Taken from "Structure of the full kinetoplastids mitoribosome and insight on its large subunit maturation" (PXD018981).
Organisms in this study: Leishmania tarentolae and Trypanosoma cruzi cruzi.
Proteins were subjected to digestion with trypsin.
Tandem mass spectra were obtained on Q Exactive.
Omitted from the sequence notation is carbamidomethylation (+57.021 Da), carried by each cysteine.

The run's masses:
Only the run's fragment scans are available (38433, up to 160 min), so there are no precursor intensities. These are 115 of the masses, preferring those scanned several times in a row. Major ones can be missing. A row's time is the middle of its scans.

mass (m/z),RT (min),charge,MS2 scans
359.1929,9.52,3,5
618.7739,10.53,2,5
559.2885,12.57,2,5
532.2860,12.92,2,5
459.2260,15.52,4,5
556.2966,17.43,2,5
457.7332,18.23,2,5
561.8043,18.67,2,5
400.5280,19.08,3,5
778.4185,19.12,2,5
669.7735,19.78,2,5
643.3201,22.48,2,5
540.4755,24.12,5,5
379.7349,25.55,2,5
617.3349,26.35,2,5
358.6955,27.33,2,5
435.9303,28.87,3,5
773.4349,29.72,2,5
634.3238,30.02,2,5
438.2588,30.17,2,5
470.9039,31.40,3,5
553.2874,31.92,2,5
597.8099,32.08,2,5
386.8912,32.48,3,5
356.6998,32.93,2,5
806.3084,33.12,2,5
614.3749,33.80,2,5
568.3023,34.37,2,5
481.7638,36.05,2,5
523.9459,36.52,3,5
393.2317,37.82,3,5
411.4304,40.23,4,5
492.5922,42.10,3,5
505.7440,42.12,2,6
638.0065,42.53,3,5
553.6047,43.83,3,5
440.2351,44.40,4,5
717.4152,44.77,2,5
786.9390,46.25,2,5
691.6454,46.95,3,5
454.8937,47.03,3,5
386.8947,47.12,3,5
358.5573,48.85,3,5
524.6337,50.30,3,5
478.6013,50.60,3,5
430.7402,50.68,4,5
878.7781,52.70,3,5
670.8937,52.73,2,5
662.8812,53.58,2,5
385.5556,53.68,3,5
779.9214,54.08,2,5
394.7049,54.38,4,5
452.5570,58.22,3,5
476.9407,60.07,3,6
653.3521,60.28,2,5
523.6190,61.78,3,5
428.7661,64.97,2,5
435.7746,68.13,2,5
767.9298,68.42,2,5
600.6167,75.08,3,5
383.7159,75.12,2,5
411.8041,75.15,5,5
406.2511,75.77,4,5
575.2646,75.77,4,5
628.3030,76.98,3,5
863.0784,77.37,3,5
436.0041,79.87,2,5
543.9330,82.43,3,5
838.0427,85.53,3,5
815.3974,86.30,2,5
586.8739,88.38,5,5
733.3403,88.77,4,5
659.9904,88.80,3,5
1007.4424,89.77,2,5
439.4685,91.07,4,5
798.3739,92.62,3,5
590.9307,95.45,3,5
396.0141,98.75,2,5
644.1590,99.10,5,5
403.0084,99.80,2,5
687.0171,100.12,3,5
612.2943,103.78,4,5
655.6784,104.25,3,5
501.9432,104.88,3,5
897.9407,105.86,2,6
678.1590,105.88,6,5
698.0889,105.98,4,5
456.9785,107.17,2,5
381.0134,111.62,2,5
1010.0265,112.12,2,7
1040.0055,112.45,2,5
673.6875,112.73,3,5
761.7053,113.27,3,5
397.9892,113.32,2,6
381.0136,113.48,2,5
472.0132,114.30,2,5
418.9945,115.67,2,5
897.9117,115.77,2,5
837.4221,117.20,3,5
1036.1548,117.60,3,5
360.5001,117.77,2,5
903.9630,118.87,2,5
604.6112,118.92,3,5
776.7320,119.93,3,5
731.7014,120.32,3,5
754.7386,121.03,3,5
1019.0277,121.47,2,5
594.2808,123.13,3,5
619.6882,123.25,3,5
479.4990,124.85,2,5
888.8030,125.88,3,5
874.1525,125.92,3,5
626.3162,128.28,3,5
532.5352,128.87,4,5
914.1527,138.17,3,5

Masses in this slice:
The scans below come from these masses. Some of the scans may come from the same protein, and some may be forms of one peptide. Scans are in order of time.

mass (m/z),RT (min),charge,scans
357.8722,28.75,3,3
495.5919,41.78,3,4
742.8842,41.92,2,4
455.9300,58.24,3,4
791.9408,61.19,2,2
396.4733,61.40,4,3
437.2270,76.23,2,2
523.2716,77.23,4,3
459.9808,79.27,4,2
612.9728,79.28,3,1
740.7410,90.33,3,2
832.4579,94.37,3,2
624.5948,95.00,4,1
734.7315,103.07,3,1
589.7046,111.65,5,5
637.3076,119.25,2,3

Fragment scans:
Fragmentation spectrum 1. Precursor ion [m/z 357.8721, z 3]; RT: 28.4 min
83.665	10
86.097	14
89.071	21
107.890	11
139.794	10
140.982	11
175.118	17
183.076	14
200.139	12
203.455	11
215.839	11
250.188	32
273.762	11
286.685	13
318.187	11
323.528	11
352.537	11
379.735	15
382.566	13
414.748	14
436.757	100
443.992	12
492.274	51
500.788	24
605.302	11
Assignments: y8^2+ = 436.757, y9-NH3^2+ = 492.274, y9^2+ = 500.788, y1 = 175.118, y7^2+ = 379.735, b2-NH3 = 183.076, Imm-L/I = 86.097, y5^2+ = 286.685
Ranked matches:
* AQNSVRGLAR (99%)
Protein: Uncharacterized protein (ECC02_003325, A0A7J6YAK2, Trypanosoma cruzi)

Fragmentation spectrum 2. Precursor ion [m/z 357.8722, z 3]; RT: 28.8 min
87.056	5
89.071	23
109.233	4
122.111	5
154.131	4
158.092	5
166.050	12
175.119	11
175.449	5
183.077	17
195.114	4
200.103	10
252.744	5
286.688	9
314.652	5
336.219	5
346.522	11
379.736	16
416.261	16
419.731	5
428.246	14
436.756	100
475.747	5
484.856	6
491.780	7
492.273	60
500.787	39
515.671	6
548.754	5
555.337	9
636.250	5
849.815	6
The same precursor as scan 1 and at about the same time. Shared peaks include that scan's y1, y5^2+, y7^2+, y8^2+ and y9^2+.
Assignments: y8^2+ = 436.756, y9-NH3^2+ = 492.273, y9^2+ = 500.787, b2-NH3 = 183.077, y7^2+ = 379.736, y4 = 416.261, y8-NH3^2+ = 428.246, y1 = 175.119, b2 = 200.103, y5-NH3 = 555.337, y5^2+ = 286.688, y9-H2O^2+ = 491.780, y6^2+ = 336.219, y1-NH3 = 158.092, Imm-N = 87.056
Ranked matches:
* AQNSVRGLAR (99%)
Protein: Uncharacterized protein (ECC02_003325, A0A7J6YAK2, Trypanosoma cruzi)

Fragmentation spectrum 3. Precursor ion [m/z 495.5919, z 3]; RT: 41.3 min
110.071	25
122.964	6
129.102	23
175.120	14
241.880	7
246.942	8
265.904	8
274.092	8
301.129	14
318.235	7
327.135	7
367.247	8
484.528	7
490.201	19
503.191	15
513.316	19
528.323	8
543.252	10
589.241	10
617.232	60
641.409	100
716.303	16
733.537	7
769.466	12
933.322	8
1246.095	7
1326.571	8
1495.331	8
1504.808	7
Assignments: y5 = 641.409, b5 = 617.232, Imm-H = 110.071, y1-H2O = 129.102, b6 = 716.303, b4 = 503.191, b2 = 301.129, y6 = 769.466, a5 = 589.241, internal PLR = 367.247
Ranked matches:
* HYSDNVQPLRQK (90%)
Protein: Uncharacterized protein (ECC02_003325, A0A7J6YAK2, Trypanosoma cruzi)

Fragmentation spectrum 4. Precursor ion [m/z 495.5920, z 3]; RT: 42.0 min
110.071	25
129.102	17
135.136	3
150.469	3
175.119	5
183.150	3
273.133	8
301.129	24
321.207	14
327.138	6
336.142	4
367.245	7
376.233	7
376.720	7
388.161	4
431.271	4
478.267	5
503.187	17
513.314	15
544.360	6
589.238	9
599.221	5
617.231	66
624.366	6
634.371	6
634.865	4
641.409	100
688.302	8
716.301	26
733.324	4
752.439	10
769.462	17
Same precursor as scan 3. Recurring here: that scan's b2, b4, b5, b6, y5 and y6.
Assignments: y5 = 641.409, b5 = 617.231, b6 = 716.301, Imm-H = 110.071, b2 = 301.129, y6 = 769.462, y1-H2O = 129.102, b4 = 503.187, y5^2+ = 321.207, y6-NH3 = 752.439, a5 = 589.238, a2 = 273.133, a6 = 688.302, y6-NH3^2+ = 376.720, internal PLR = 367.245, y4 = 544.360, b5-H2O = 599.221, y3 = 431.271, b3 = 388.161
Ranked matches:
* HYSDNVQPLRQK (99%)
Protein: Uncharacterized protein (ECC02_003325, A0A7J6YAK2, Trypanosoma cruzi)

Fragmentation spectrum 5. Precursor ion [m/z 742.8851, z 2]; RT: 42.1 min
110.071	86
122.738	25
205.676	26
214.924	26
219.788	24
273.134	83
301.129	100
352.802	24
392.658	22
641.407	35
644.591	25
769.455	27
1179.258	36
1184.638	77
The same neutral mass as scan 4, at another charge and at about the same time. Shared peaks include that scan's b2, y5 and y6.
Assignments: b2 = 301.129, Imm-H = 110.071, a2 = 273.134, y10 = 1184.638, y5 = 641.407, y6 = 769.455
Ranked matches:
* HYSDNVQPLRQK (90%)
Protein: Uncharacterized protein (ECC02_003325, A0A7J6YAK2, Trypanosoma cruzi)

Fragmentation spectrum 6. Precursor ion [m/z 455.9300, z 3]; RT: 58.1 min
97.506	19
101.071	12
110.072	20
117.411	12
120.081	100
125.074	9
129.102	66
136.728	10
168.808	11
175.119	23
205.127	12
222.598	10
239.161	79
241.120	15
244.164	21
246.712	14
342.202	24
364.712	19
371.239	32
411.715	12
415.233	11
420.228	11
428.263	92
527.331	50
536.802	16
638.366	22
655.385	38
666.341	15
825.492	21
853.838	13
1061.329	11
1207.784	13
Assignments: Imm-F = 120.081, y4 = 428.263, y5 = 527.331, y6 = 655.385, y3 = 371.239, y1 = 175.119, y6-NH3 = 638.366, y8 = 825.492, Imm-H = 110.072, b7-NH3^2+ = 411.715, Imm-Q = 101.071, b7^2+ = 420.228
Ranked matches:
* FKQHGIQVGPVR (99%)
Protein: Uncharacterized protein (ECC02_003325, A0A7J6YAK2, Trypanosoma cruzi)

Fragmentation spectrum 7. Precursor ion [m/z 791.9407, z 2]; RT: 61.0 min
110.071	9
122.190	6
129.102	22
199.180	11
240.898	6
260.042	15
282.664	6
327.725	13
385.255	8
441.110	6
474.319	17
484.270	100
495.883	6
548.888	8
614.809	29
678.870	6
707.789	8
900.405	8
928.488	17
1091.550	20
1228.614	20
Assignments: y10^2+ = 614.809, y9 = 1091.550, y10 = 1228.614, b4-H2O = 474.319, y8 = 928.488, a2 = 199.180, Imm-H = 110.071, y3 = 385.255
Ranked matches:
* ILKHYSDNVQPLR (90%)
Protein: Uncharacterized protein (ECC02_003325, A0A7J6YAK2, Trypanosoma cruzi)

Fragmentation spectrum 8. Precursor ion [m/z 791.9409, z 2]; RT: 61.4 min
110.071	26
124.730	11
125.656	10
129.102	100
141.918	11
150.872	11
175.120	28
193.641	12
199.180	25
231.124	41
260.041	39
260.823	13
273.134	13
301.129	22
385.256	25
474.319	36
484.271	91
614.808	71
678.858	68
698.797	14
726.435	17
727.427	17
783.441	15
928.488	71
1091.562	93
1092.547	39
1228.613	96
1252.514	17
Same precursor as scan 7 and at about the same time. Recurring here: that scan's y3, y8, y9, y10 and y10^2+.
Assignments: y10 = 1228.613, y9 = 1091.562, y10^2+ = 614.808, y8 = 928.488, y11^2+ = 678.858, b4-H2O = 474.319, y1 = 175.120, Imm-H = 110.071, y3 = 385.256, a2 = 199.180, internal HY = 301.129, y6 = 726.435, internal HY-CO = 273.134
Ranked matches:
* ILKHYSDNVQPLR (99%)
Protein: Uncharacterized protein (ECC02_003325, A0A7J6YAK2, Trypanosoma cruzi)

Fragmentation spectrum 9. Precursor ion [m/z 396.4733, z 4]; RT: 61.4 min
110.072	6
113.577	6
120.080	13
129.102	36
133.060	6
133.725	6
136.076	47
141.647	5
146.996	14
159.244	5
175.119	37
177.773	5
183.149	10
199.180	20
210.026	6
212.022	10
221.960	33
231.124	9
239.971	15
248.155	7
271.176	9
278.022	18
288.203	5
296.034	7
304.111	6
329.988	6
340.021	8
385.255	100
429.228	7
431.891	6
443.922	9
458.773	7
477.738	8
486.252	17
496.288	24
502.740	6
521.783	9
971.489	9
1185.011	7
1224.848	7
Assignments: y3 = 385.255, Imm-Y = 136.076, y1 = 175.119, y4-NH3 = 496.288, a2 = 199.180, b8^2+ = 486.252, y2-NH3 = 271.176, b8 = 971.489, b8-NH3^2+ = 477.738, b7^2+ = 429.228, Imm-H = 110.072, y2 = 288.203
Ranked matches:
* ILKHYSDNVQPLR (90%)
Protein: Uncharacterized protein (ECC02_003325, A0A7J6YAK2, Trypanosoma cruzi)

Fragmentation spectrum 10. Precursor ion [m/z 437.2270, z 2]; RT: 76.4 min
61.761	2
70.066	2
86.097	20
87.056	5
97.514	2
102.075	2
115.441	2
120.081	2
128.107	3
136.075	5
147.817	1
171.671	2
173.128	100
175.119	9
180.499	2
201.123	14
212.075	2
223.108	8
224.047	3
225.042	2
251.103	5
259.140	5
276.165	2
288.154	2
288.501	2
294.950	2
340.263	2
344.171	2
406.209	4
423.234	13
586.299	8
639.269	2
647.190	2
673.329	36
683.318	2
Assignments: a2 = 173.128, y5 = 673.329, Imm-L/I = 86.097, b2 = 201.123, y3 = 423.234, y1 = 175.119, internal SY-CO = 223.108, y4 = 586.299, internal SY = 251.103, y2-NH3 = 259.140, Imm-Y = 136.075, y3-NH3 = 406.209, y2 = 276.165, Imm-F = 120.081, b3 = 288.154
Ranked matches:
* SLSYFTR (99%)
Protein: Uncharacterized protein (ECC02_003325, A0A7J6YAK2, Trypanosoma cruzi)

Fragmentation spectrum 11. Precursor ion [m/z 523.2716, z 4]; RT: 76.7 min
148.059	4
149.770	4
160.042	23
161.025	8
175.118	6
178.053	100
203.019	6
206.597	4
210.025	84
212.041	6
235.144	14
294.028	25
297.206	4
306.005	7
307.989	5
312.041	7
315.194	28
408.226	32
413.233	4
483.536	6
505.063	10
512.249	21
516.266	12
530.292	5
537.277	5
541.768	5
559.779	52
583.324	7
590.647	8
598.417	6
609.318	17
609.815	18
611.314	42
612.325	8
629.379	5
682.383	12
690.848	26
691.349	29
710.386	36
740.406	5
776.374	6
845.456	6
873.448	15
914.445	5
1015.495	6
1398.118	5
Assignments: y10^2+ = 559.779, b5 = 611.314, b6 = 710.386, y7^2+ = 408.226, y12^2+ isotope = 691.349, y5^2+ = 315.194, y12^2+ = 690.848, b4 = 512.249, y11^2+ isotope = 609.815, y11^2+ = 609.318, b7 = 873.448, y9^2+ = 516.266, a5 = 583.324, y1 = 175.118, a7 = 845.456, y5 = 629.379
Ranked matches:
* RPEEVVYVSTDADQGLRR (99%)
Protein: Uncharacterized protein (ECC02_003325, A0A7J6YAK2, Trypanosoma cruzi)

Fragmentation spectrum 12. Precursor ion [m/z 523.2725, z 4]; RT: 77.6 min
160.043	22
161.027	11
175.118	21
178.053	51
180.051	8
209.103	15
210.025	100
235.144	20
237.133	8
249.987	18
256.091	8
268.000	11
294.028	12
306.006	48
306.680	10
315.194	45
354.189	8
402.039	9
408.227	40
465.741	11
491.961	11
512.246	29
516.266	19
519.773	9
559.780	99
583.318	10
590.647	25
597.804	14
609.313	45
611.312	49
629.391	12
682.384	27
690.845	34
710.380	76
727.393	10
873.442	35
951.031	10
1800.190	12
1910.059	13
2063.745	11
The same precursor as scan 11. The peaks in common include that scan's y1, y5, y5^2+, y7^2+, y9^2+, y10^2+, y11^2+ and y12^2+.
Assignments: y10^2+ = 559.780, b6 = 710.380, b5 = 611.312, y5^2+ = 315.194, y11^2+ = 609.313, y7^2+ = 408.227, b7 = 873.442, y12^2+ = 690.845, b4 = 512.246, a6 = 682.384, y1 = 175.118, y9^2+ = 516.266, y5 = 629.391, y8^2+ = 465.741, a5 = 583.318, y6-NH3 = 727.393, y5-NH3^2+ = 306.680, b2-NH3 = 237.133
Ranked matches:
* RPEEVVYVSTDADQGLRR (99%)
Protein: Uncharacterized protein (ECC02_003325, A0A7J6YAK2, Trypanosoma cruzi)

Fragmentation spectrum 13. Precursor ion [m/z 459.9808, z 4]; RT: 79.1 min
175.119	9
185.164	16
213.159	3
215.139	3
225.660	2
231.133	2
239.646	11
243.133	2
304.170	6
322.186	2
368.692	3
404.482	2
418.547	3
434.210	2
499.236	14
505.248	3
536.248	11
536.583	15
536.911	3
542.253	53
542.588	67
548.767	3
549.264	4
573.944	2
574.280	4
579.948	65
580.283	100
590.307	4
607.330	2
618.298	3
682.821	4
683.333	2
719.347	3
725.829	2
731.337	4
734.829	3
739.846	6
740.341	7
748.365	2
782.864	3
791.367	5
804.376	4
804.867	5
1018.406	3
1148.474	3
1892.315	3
Assignments: y14^3+ isotope = 580.283, y13^3+ isotope = 542.588, y14^3+ = 579.948, y13^3+ = 542.253, a2 = 185.164, y12^3+ = 499.236, y3^2+ = 239.646, y1 = 175.119, y4^2+ = 304.170, y12-NH3^2+ = 739.846, y4-NH3 = 590.307, y9^2+ isotope = 549.264, y13-NH3^2+ = 804.376, y11-NH3^2+ = 682.821, y5-NH3 = 719.347, internal LE-CO = 215.139, b2 = 213.159, y9^2+ = 548.767, y8^2+ = 505.248, y10-NH3^2+ = 618.298, y5^2+ = 368.692, internal LE = 243.133, y4 = 607.330, y6^2+ = 434.210, y3-NH3^2+ = 231.133, y12^2+ = 748.365
Ranked matches:
* VLENERSAAMEEFRR (99%)
Protein: Uncharacterized protein (ECC02_003325, A0A7J6YAK2, Trypanosoma cruzi)

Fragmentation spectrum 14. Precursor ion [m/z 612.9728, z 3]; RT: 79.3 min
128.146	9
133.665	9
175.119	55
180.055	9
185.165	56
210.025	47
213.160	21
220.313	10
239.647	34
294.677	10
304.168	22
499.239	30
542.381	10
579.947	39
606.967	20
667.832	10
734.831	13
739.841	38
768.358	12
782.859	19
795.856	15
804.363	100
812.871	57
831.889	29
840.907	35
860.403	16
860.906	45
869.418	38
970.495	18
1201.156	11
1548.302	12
Same neutral mass as scan 13, at another charge and at about the same time. Recurring here: that scan's b2, y1, y3^2+, y4^2+, y12^3+ and y14^3+.
Assignments: y13-NH3^2+ = 804.363, y13^2+ = 812.871, a2 = 185.165, y1 = 175.119, y14-NH3^2+ = 860.906, y14^3+ = 579.947, y12-NH3^2+ = 739.841, y14^2+ = 869.418, y3^2+ = 239.647, y12^3+ = 499.239, b14^2+ = 831.889, y4^2+ = 304.168, b2 = 213.160, prec-H2O^3+ = 606.967, b9 = 970.495, y14-H2O^2+ = 860.403
Ranked matches:
* VLENERSAAMEEFRR (90%)
Protein: Uncharacterized protein (ECC02_003325, A0A7J6YAK2, Trypanosoma cruzi)

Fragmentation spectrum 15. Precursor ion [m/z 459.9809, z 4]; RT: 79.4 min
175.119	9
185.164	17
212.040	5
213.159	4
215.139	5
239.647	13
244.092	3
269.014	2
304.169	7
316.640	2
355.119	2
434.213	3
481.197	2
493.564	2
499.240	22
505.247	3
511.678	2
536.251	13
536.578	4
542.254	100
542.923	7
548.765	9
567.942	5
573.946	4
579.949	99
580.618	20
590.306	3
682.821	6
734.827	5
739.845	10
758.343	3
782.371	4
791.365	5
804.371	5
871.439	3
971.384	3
The same precursor as scan 13 and at about the same time. The peaks in common include scan 13's y3^2+, y4^2+, y6^2+, y8^2+, y9^2+, y12^3+, y13^3+ and y14^3+.
Assignments: y13^3+ = 542.254, y14^3+ = 579.949, y12^3+ = 499.240, a2 = 185.164, y3^2+ = 239.647, y12-NH3^2+ = 739.845, y1 = 175.119, y9^2+ = 548.765, y4^2+ = 304.169, y11-NH3^2+ = 682.821, y13-NH3^2+ = 804.371, b2 = 213.159, internal EN = 244.092, y4-NH3 = 590.306, y6^2+ = 434.213, y8^2+ = 505.247
Ranked matches:
* VLENERSAAMEEFRR (99%)
Protein: Uncharacterized protein (ECC02_003325, A0A7J6YAK2, Trypanosoma cruzi)

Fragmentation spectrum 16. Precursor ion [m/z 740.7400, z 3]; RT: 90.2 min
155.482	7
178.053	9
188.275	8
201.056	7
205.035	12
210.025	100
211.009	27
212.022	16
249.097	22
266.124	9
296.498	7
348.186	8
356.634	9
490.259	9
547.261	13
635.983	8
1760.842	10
Assignments: b2-NH3 = 249.097, b5-NH3 = 547.261, y5 = 490.259, b2 = 266.124, y3 = 348.186
Ranked matches:
* QHGIQVGPVRAPATGFIAANSK picked at isotope +1 (60%)
Protein: Uncharacterized protein (ECC02_003325, A0A7J6YAK2, Trypanosoma cruzi), if the peptide is right

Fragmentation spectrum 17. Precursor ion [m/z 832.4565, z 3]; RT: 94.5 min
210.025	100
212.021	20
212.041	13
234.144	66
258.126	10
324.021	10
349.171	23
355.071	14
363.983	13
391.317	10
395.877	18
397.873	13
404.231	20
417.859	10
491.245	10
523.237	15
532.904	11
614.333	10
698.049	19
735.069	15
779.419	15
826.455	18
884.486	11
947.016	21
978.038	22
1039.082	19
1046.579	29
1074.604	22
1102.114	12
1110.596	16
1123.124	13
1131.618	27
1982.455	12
Assignments: y2 = 234.144, y21^2+ = 1046.579, b22^2+ = 1131.618, y3 = 349.171, y20^2+ = 978.038, b3 = 404.231, y21^3+ = 698.049, prec-H2O^3+ = 826.455, y22^2+ = 1110.596, y16^2+ = 779.419, y5 = 491.245
Ranked matches:
* FKQHGIQVGPVRAPATGFIAAN[Deamidated]SK (40%)
Protein: Uncharacterized protein (ECC02_003325, A0A7J6YAK2, Trypanosoma cruzi), if the peptide is right

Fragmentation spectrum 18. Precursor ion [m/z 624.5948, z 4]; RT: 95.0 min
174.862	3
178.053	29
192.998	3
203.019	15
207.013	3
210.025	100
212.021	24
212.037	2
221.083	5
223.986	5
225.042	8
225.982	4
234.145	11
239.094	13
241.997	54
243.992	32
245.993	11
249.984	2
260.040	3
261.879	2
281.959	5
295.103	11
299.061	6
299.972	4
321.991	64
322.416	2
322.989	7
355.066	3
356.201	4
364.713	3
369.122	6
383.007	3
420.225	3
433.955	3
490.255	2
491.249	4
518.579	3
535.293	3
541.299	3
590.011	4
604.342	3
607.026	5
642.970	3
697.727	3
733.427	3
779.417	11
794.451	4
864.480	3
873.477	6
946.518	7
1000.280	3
Assignments: none
Ranked matches: unknown

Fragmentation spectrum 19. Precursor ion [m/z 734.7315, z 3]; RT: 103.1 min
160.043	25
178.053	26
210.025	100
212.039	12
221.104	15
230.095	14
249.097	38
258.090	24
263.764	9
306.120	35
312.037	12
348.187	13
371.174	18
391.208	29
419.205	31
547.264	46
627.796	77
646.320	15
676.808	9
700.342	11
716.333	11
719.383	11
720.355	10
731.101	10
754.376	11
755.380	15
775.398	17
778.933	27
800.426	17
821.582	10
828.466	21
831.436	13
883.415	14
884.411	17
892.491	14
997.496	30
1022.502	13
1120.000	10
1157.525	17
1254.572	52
Assignments: b5 = 547.264, b2 = 249.097, b3 = 306.120, b4 = 419.205, a4 = 391.208, y16^2+ = 778.933, y17^2+ = 828.466, b16^2+ = 800.426, a2 = 221.104, b18^2+ = 892.491, y3 = 348.187
Ranked matches:
* [Gln->pyro-Glu]-QHGIQVGPVRAPATGFIAANSK (90%)
Protein: Uncharacterized protein (ECC02_003325, A0A7J6YAK2, Trypanosoma cruzi)

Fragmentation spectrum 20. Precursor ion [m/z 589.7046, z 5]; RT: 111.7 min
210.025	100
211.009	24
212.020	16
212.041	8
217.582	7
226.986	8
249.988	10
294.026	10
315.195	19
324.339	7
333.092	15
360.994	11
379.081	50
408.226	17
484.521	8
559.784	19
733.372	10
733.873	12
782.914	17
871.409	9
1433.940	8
Against scan 12, the neutral mass is about 854.43 Da heavier. The peaks in common include that scan's y5^2+, y7^2+ and y10^2+.
Assignments: y5^2+ = 315.195, y10^2+ = 559.784, b13^2+ = 782.914, y7^2+ = 408.226, b12^2+ isotope = 733.873, b12^2+ = 733.372
Ranked matches:
* SLSYFTRRPEEVVYVSTDADQGLRR (60%)
Protein: Uncharacterized protein (ECC02_003325, A0A7J6YAK2, Trypanosoma cruzi), if the peptide is right

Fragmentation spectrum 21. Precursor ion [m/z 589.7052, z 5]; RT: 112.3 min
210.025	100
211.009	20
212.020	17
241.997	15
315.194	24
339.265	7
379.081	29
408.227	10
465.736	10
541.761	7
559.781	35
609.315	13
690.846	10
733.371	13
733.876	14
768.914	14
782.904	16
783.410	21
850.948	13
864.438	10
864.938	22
Against scan 12, the neutral mass is about 854.43 Da heavier. The peaks in common include that scan's y5^2+, y7^2+, y8^2+, y10^2+, y11^2+ and y12^2+.
Assignments: y10^2+ = 559.781, y5^2+ = 315.194, b13^2+ isotope = 783.410, b13^2+ = 782.904, b12^2+ isotope = 733.876, b12^2+ = 733.371, y11^2+ = 609.315, b14^2+ = 864.438, y7^2+ = 408.227, y12^2+ = 690.846, y8^2+ = 465.736
Ranked matches:
* SLSYFTRRPEEVVYVSTDADQGLRR (90%)
Protein: Uncharacterized protein (ECC02_003325, A0A7J6YAK2, Trypanosoma cruzi)

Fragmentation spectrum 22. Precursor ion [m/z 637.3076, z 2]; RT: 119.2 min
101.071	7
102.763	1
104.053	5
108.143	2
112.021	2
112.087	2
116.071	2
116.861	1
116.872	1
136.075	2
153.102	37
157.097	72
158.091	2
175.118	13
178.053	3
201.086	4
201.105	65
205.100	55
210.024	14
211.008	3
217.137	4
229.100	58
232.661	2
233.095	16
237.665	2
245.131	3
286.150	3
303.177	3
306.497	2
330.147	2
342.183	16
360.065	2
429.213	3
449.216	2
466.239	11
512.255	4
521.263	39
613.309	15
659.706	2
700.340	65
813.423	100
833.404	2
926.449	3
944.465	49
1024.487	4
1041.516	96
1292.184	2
Assignments: y6 = 813.423, y8 = 1041.516, y5 = 700.340, internal MP-CO = 201.105, internal MP = 229.100, a2 = 205.100, y7 = 944.465, y8^2+ = 521.263, b2 = 233.095, internal PML = 342.183, y4 = 613.309, y1 = 175.118, y3 = 466.239, Imm-Q = 101.071, Imm-M = 104.053, y8-H2O^2+ = 512.255, internal ML-CO = 217.137, y8-NH3 = 1024.487, internal PMLS = 429.213, y7-H2O = 926.449, y2-NH3 = 286.150, y2 = 303.177, internal ML = 245.131, b3 = 330.147, Imm-Y = 136.075, y3-NH3 = 449.216, Imm-R-NH3 = 112.087, y1-NH3 = 158.091
Ranked matches:
* TMPMLSFYQR (99%)
Protein: Uncharacterized protein (ECC02_003325, A0A7J6YAK2, Trypanosoma cruzi)

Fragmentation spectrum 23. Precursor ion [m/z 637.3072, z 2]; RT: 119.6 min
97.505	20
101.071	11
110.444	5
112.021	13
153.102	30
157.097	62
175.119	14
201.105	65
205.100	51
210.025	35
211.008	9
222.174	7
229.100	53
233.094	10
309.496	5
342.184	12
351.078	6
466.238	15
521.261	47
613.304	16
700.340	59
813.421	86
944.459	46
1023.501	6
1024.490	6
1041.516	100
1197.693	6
Same precursor as scan 22 and at about the same time. The peaks in common include that scan's y1, y3, y4, y5, y6, y7, y8 and y8^2+.
Assignments: y8 = 1041.516, y6 = 813.421, internal MP-CO = 201.105, y5 = 700.340, internal MP = 229.100, a2 = 205.100, y8^2+ = 521.261, y7 = 944.459, y4 = 613.304, y3 = 466.238, y1 = 175.119, internal PML = 342.184, Imm-Q = 101.071, b2 = 233.094, y8-H2O = 1023.501, y8-NH3 = 1024.490
Ranked matches:
* TMPMLSFYQR (99%)
Protein: Uncharacterized protein (ECC02_003325, A0A7J6YAK2, Trypanosoma cruzi)

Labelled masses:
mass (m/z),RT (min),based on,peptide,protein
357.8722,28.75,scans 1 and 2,AQNSVRGLAR,Uncharacterized protein (A0A7J6YAK2)
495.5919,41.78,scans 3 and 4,HYSDNVQPLRQK,Uncharacterized protein (A0A7J6YAK2)
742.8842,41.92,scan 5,HYSDNVQPLRQK,Uncharacterized protein (A0A7J6YAK2)
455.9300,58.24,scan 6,FKQHGIQVGPVR,Uncharacterized protein (A0A7J6YAK2)
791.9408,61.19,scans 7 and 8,ILKHYSDNVQPLR,Uncharacterized protein (A0A7J6YAK2)
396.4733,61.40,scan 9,ILKHYSDNVQPLR,Uncharacterized protein (A0A7J6YAK2)
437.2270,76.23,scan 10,SLSYFTR,Uncharacterized protein (A0A7J6YAK2)
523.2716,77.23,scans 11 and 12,RPEEVVYVSTDADQGLRR,Uncharacterized protein (A0A7J6YAK2)
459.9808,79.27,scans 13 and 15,VLENERSAAMEEFRR,Uncharacterized protein (A0A7J6YAK2)
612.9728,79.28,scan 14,VLENERSAAMEEFRR,Uncharacterized protein (A0A7J6YAK2)
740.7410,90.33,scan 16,QHGIQVGPVRAPATGFIAANSK picked at isotope +1 (uncertain),"Uncharacterized protein (A0A7J6YAK2), if the peptide is right"
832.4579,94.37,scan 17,FKQHGIQVGPVRAPATGFIAAN[Deamidated]SK (only a guess),"Uncharacterized protein (A0A7J6YAK2), if the peptide is right"
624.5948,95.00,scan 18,unlabelled,-
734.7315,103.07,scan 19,[Gln->pyro-Glu]-QHGIQVGPVRAPATGFIAANSK,Uncharacterized protein (A0A7J6YAK2)
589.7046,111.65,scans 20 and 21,SLSYFTRRPEEVVYVSTDADQGLRR,Uncharacterized protein (A0A7J6YAK2)
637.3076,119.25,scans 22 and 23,TMPMLSFYQR,Uncharacterized protein (A0A7J6YAK2)

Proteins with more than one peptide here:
- Scans 1, 2, 3, 4, 5, 6, 7, 8, 9, 10, 11, 12, 13, 14, 15, 19, 21, 22 and 23: 10 peptides of Uncharacterized protein (ECC02_003325, A0A7J6YAK2, Trypanosoma cruzi). These scans cover residues 1549-1597 and 1637-1686 of its 1827 residues. Scans 16, 17 and 20 may belong here too.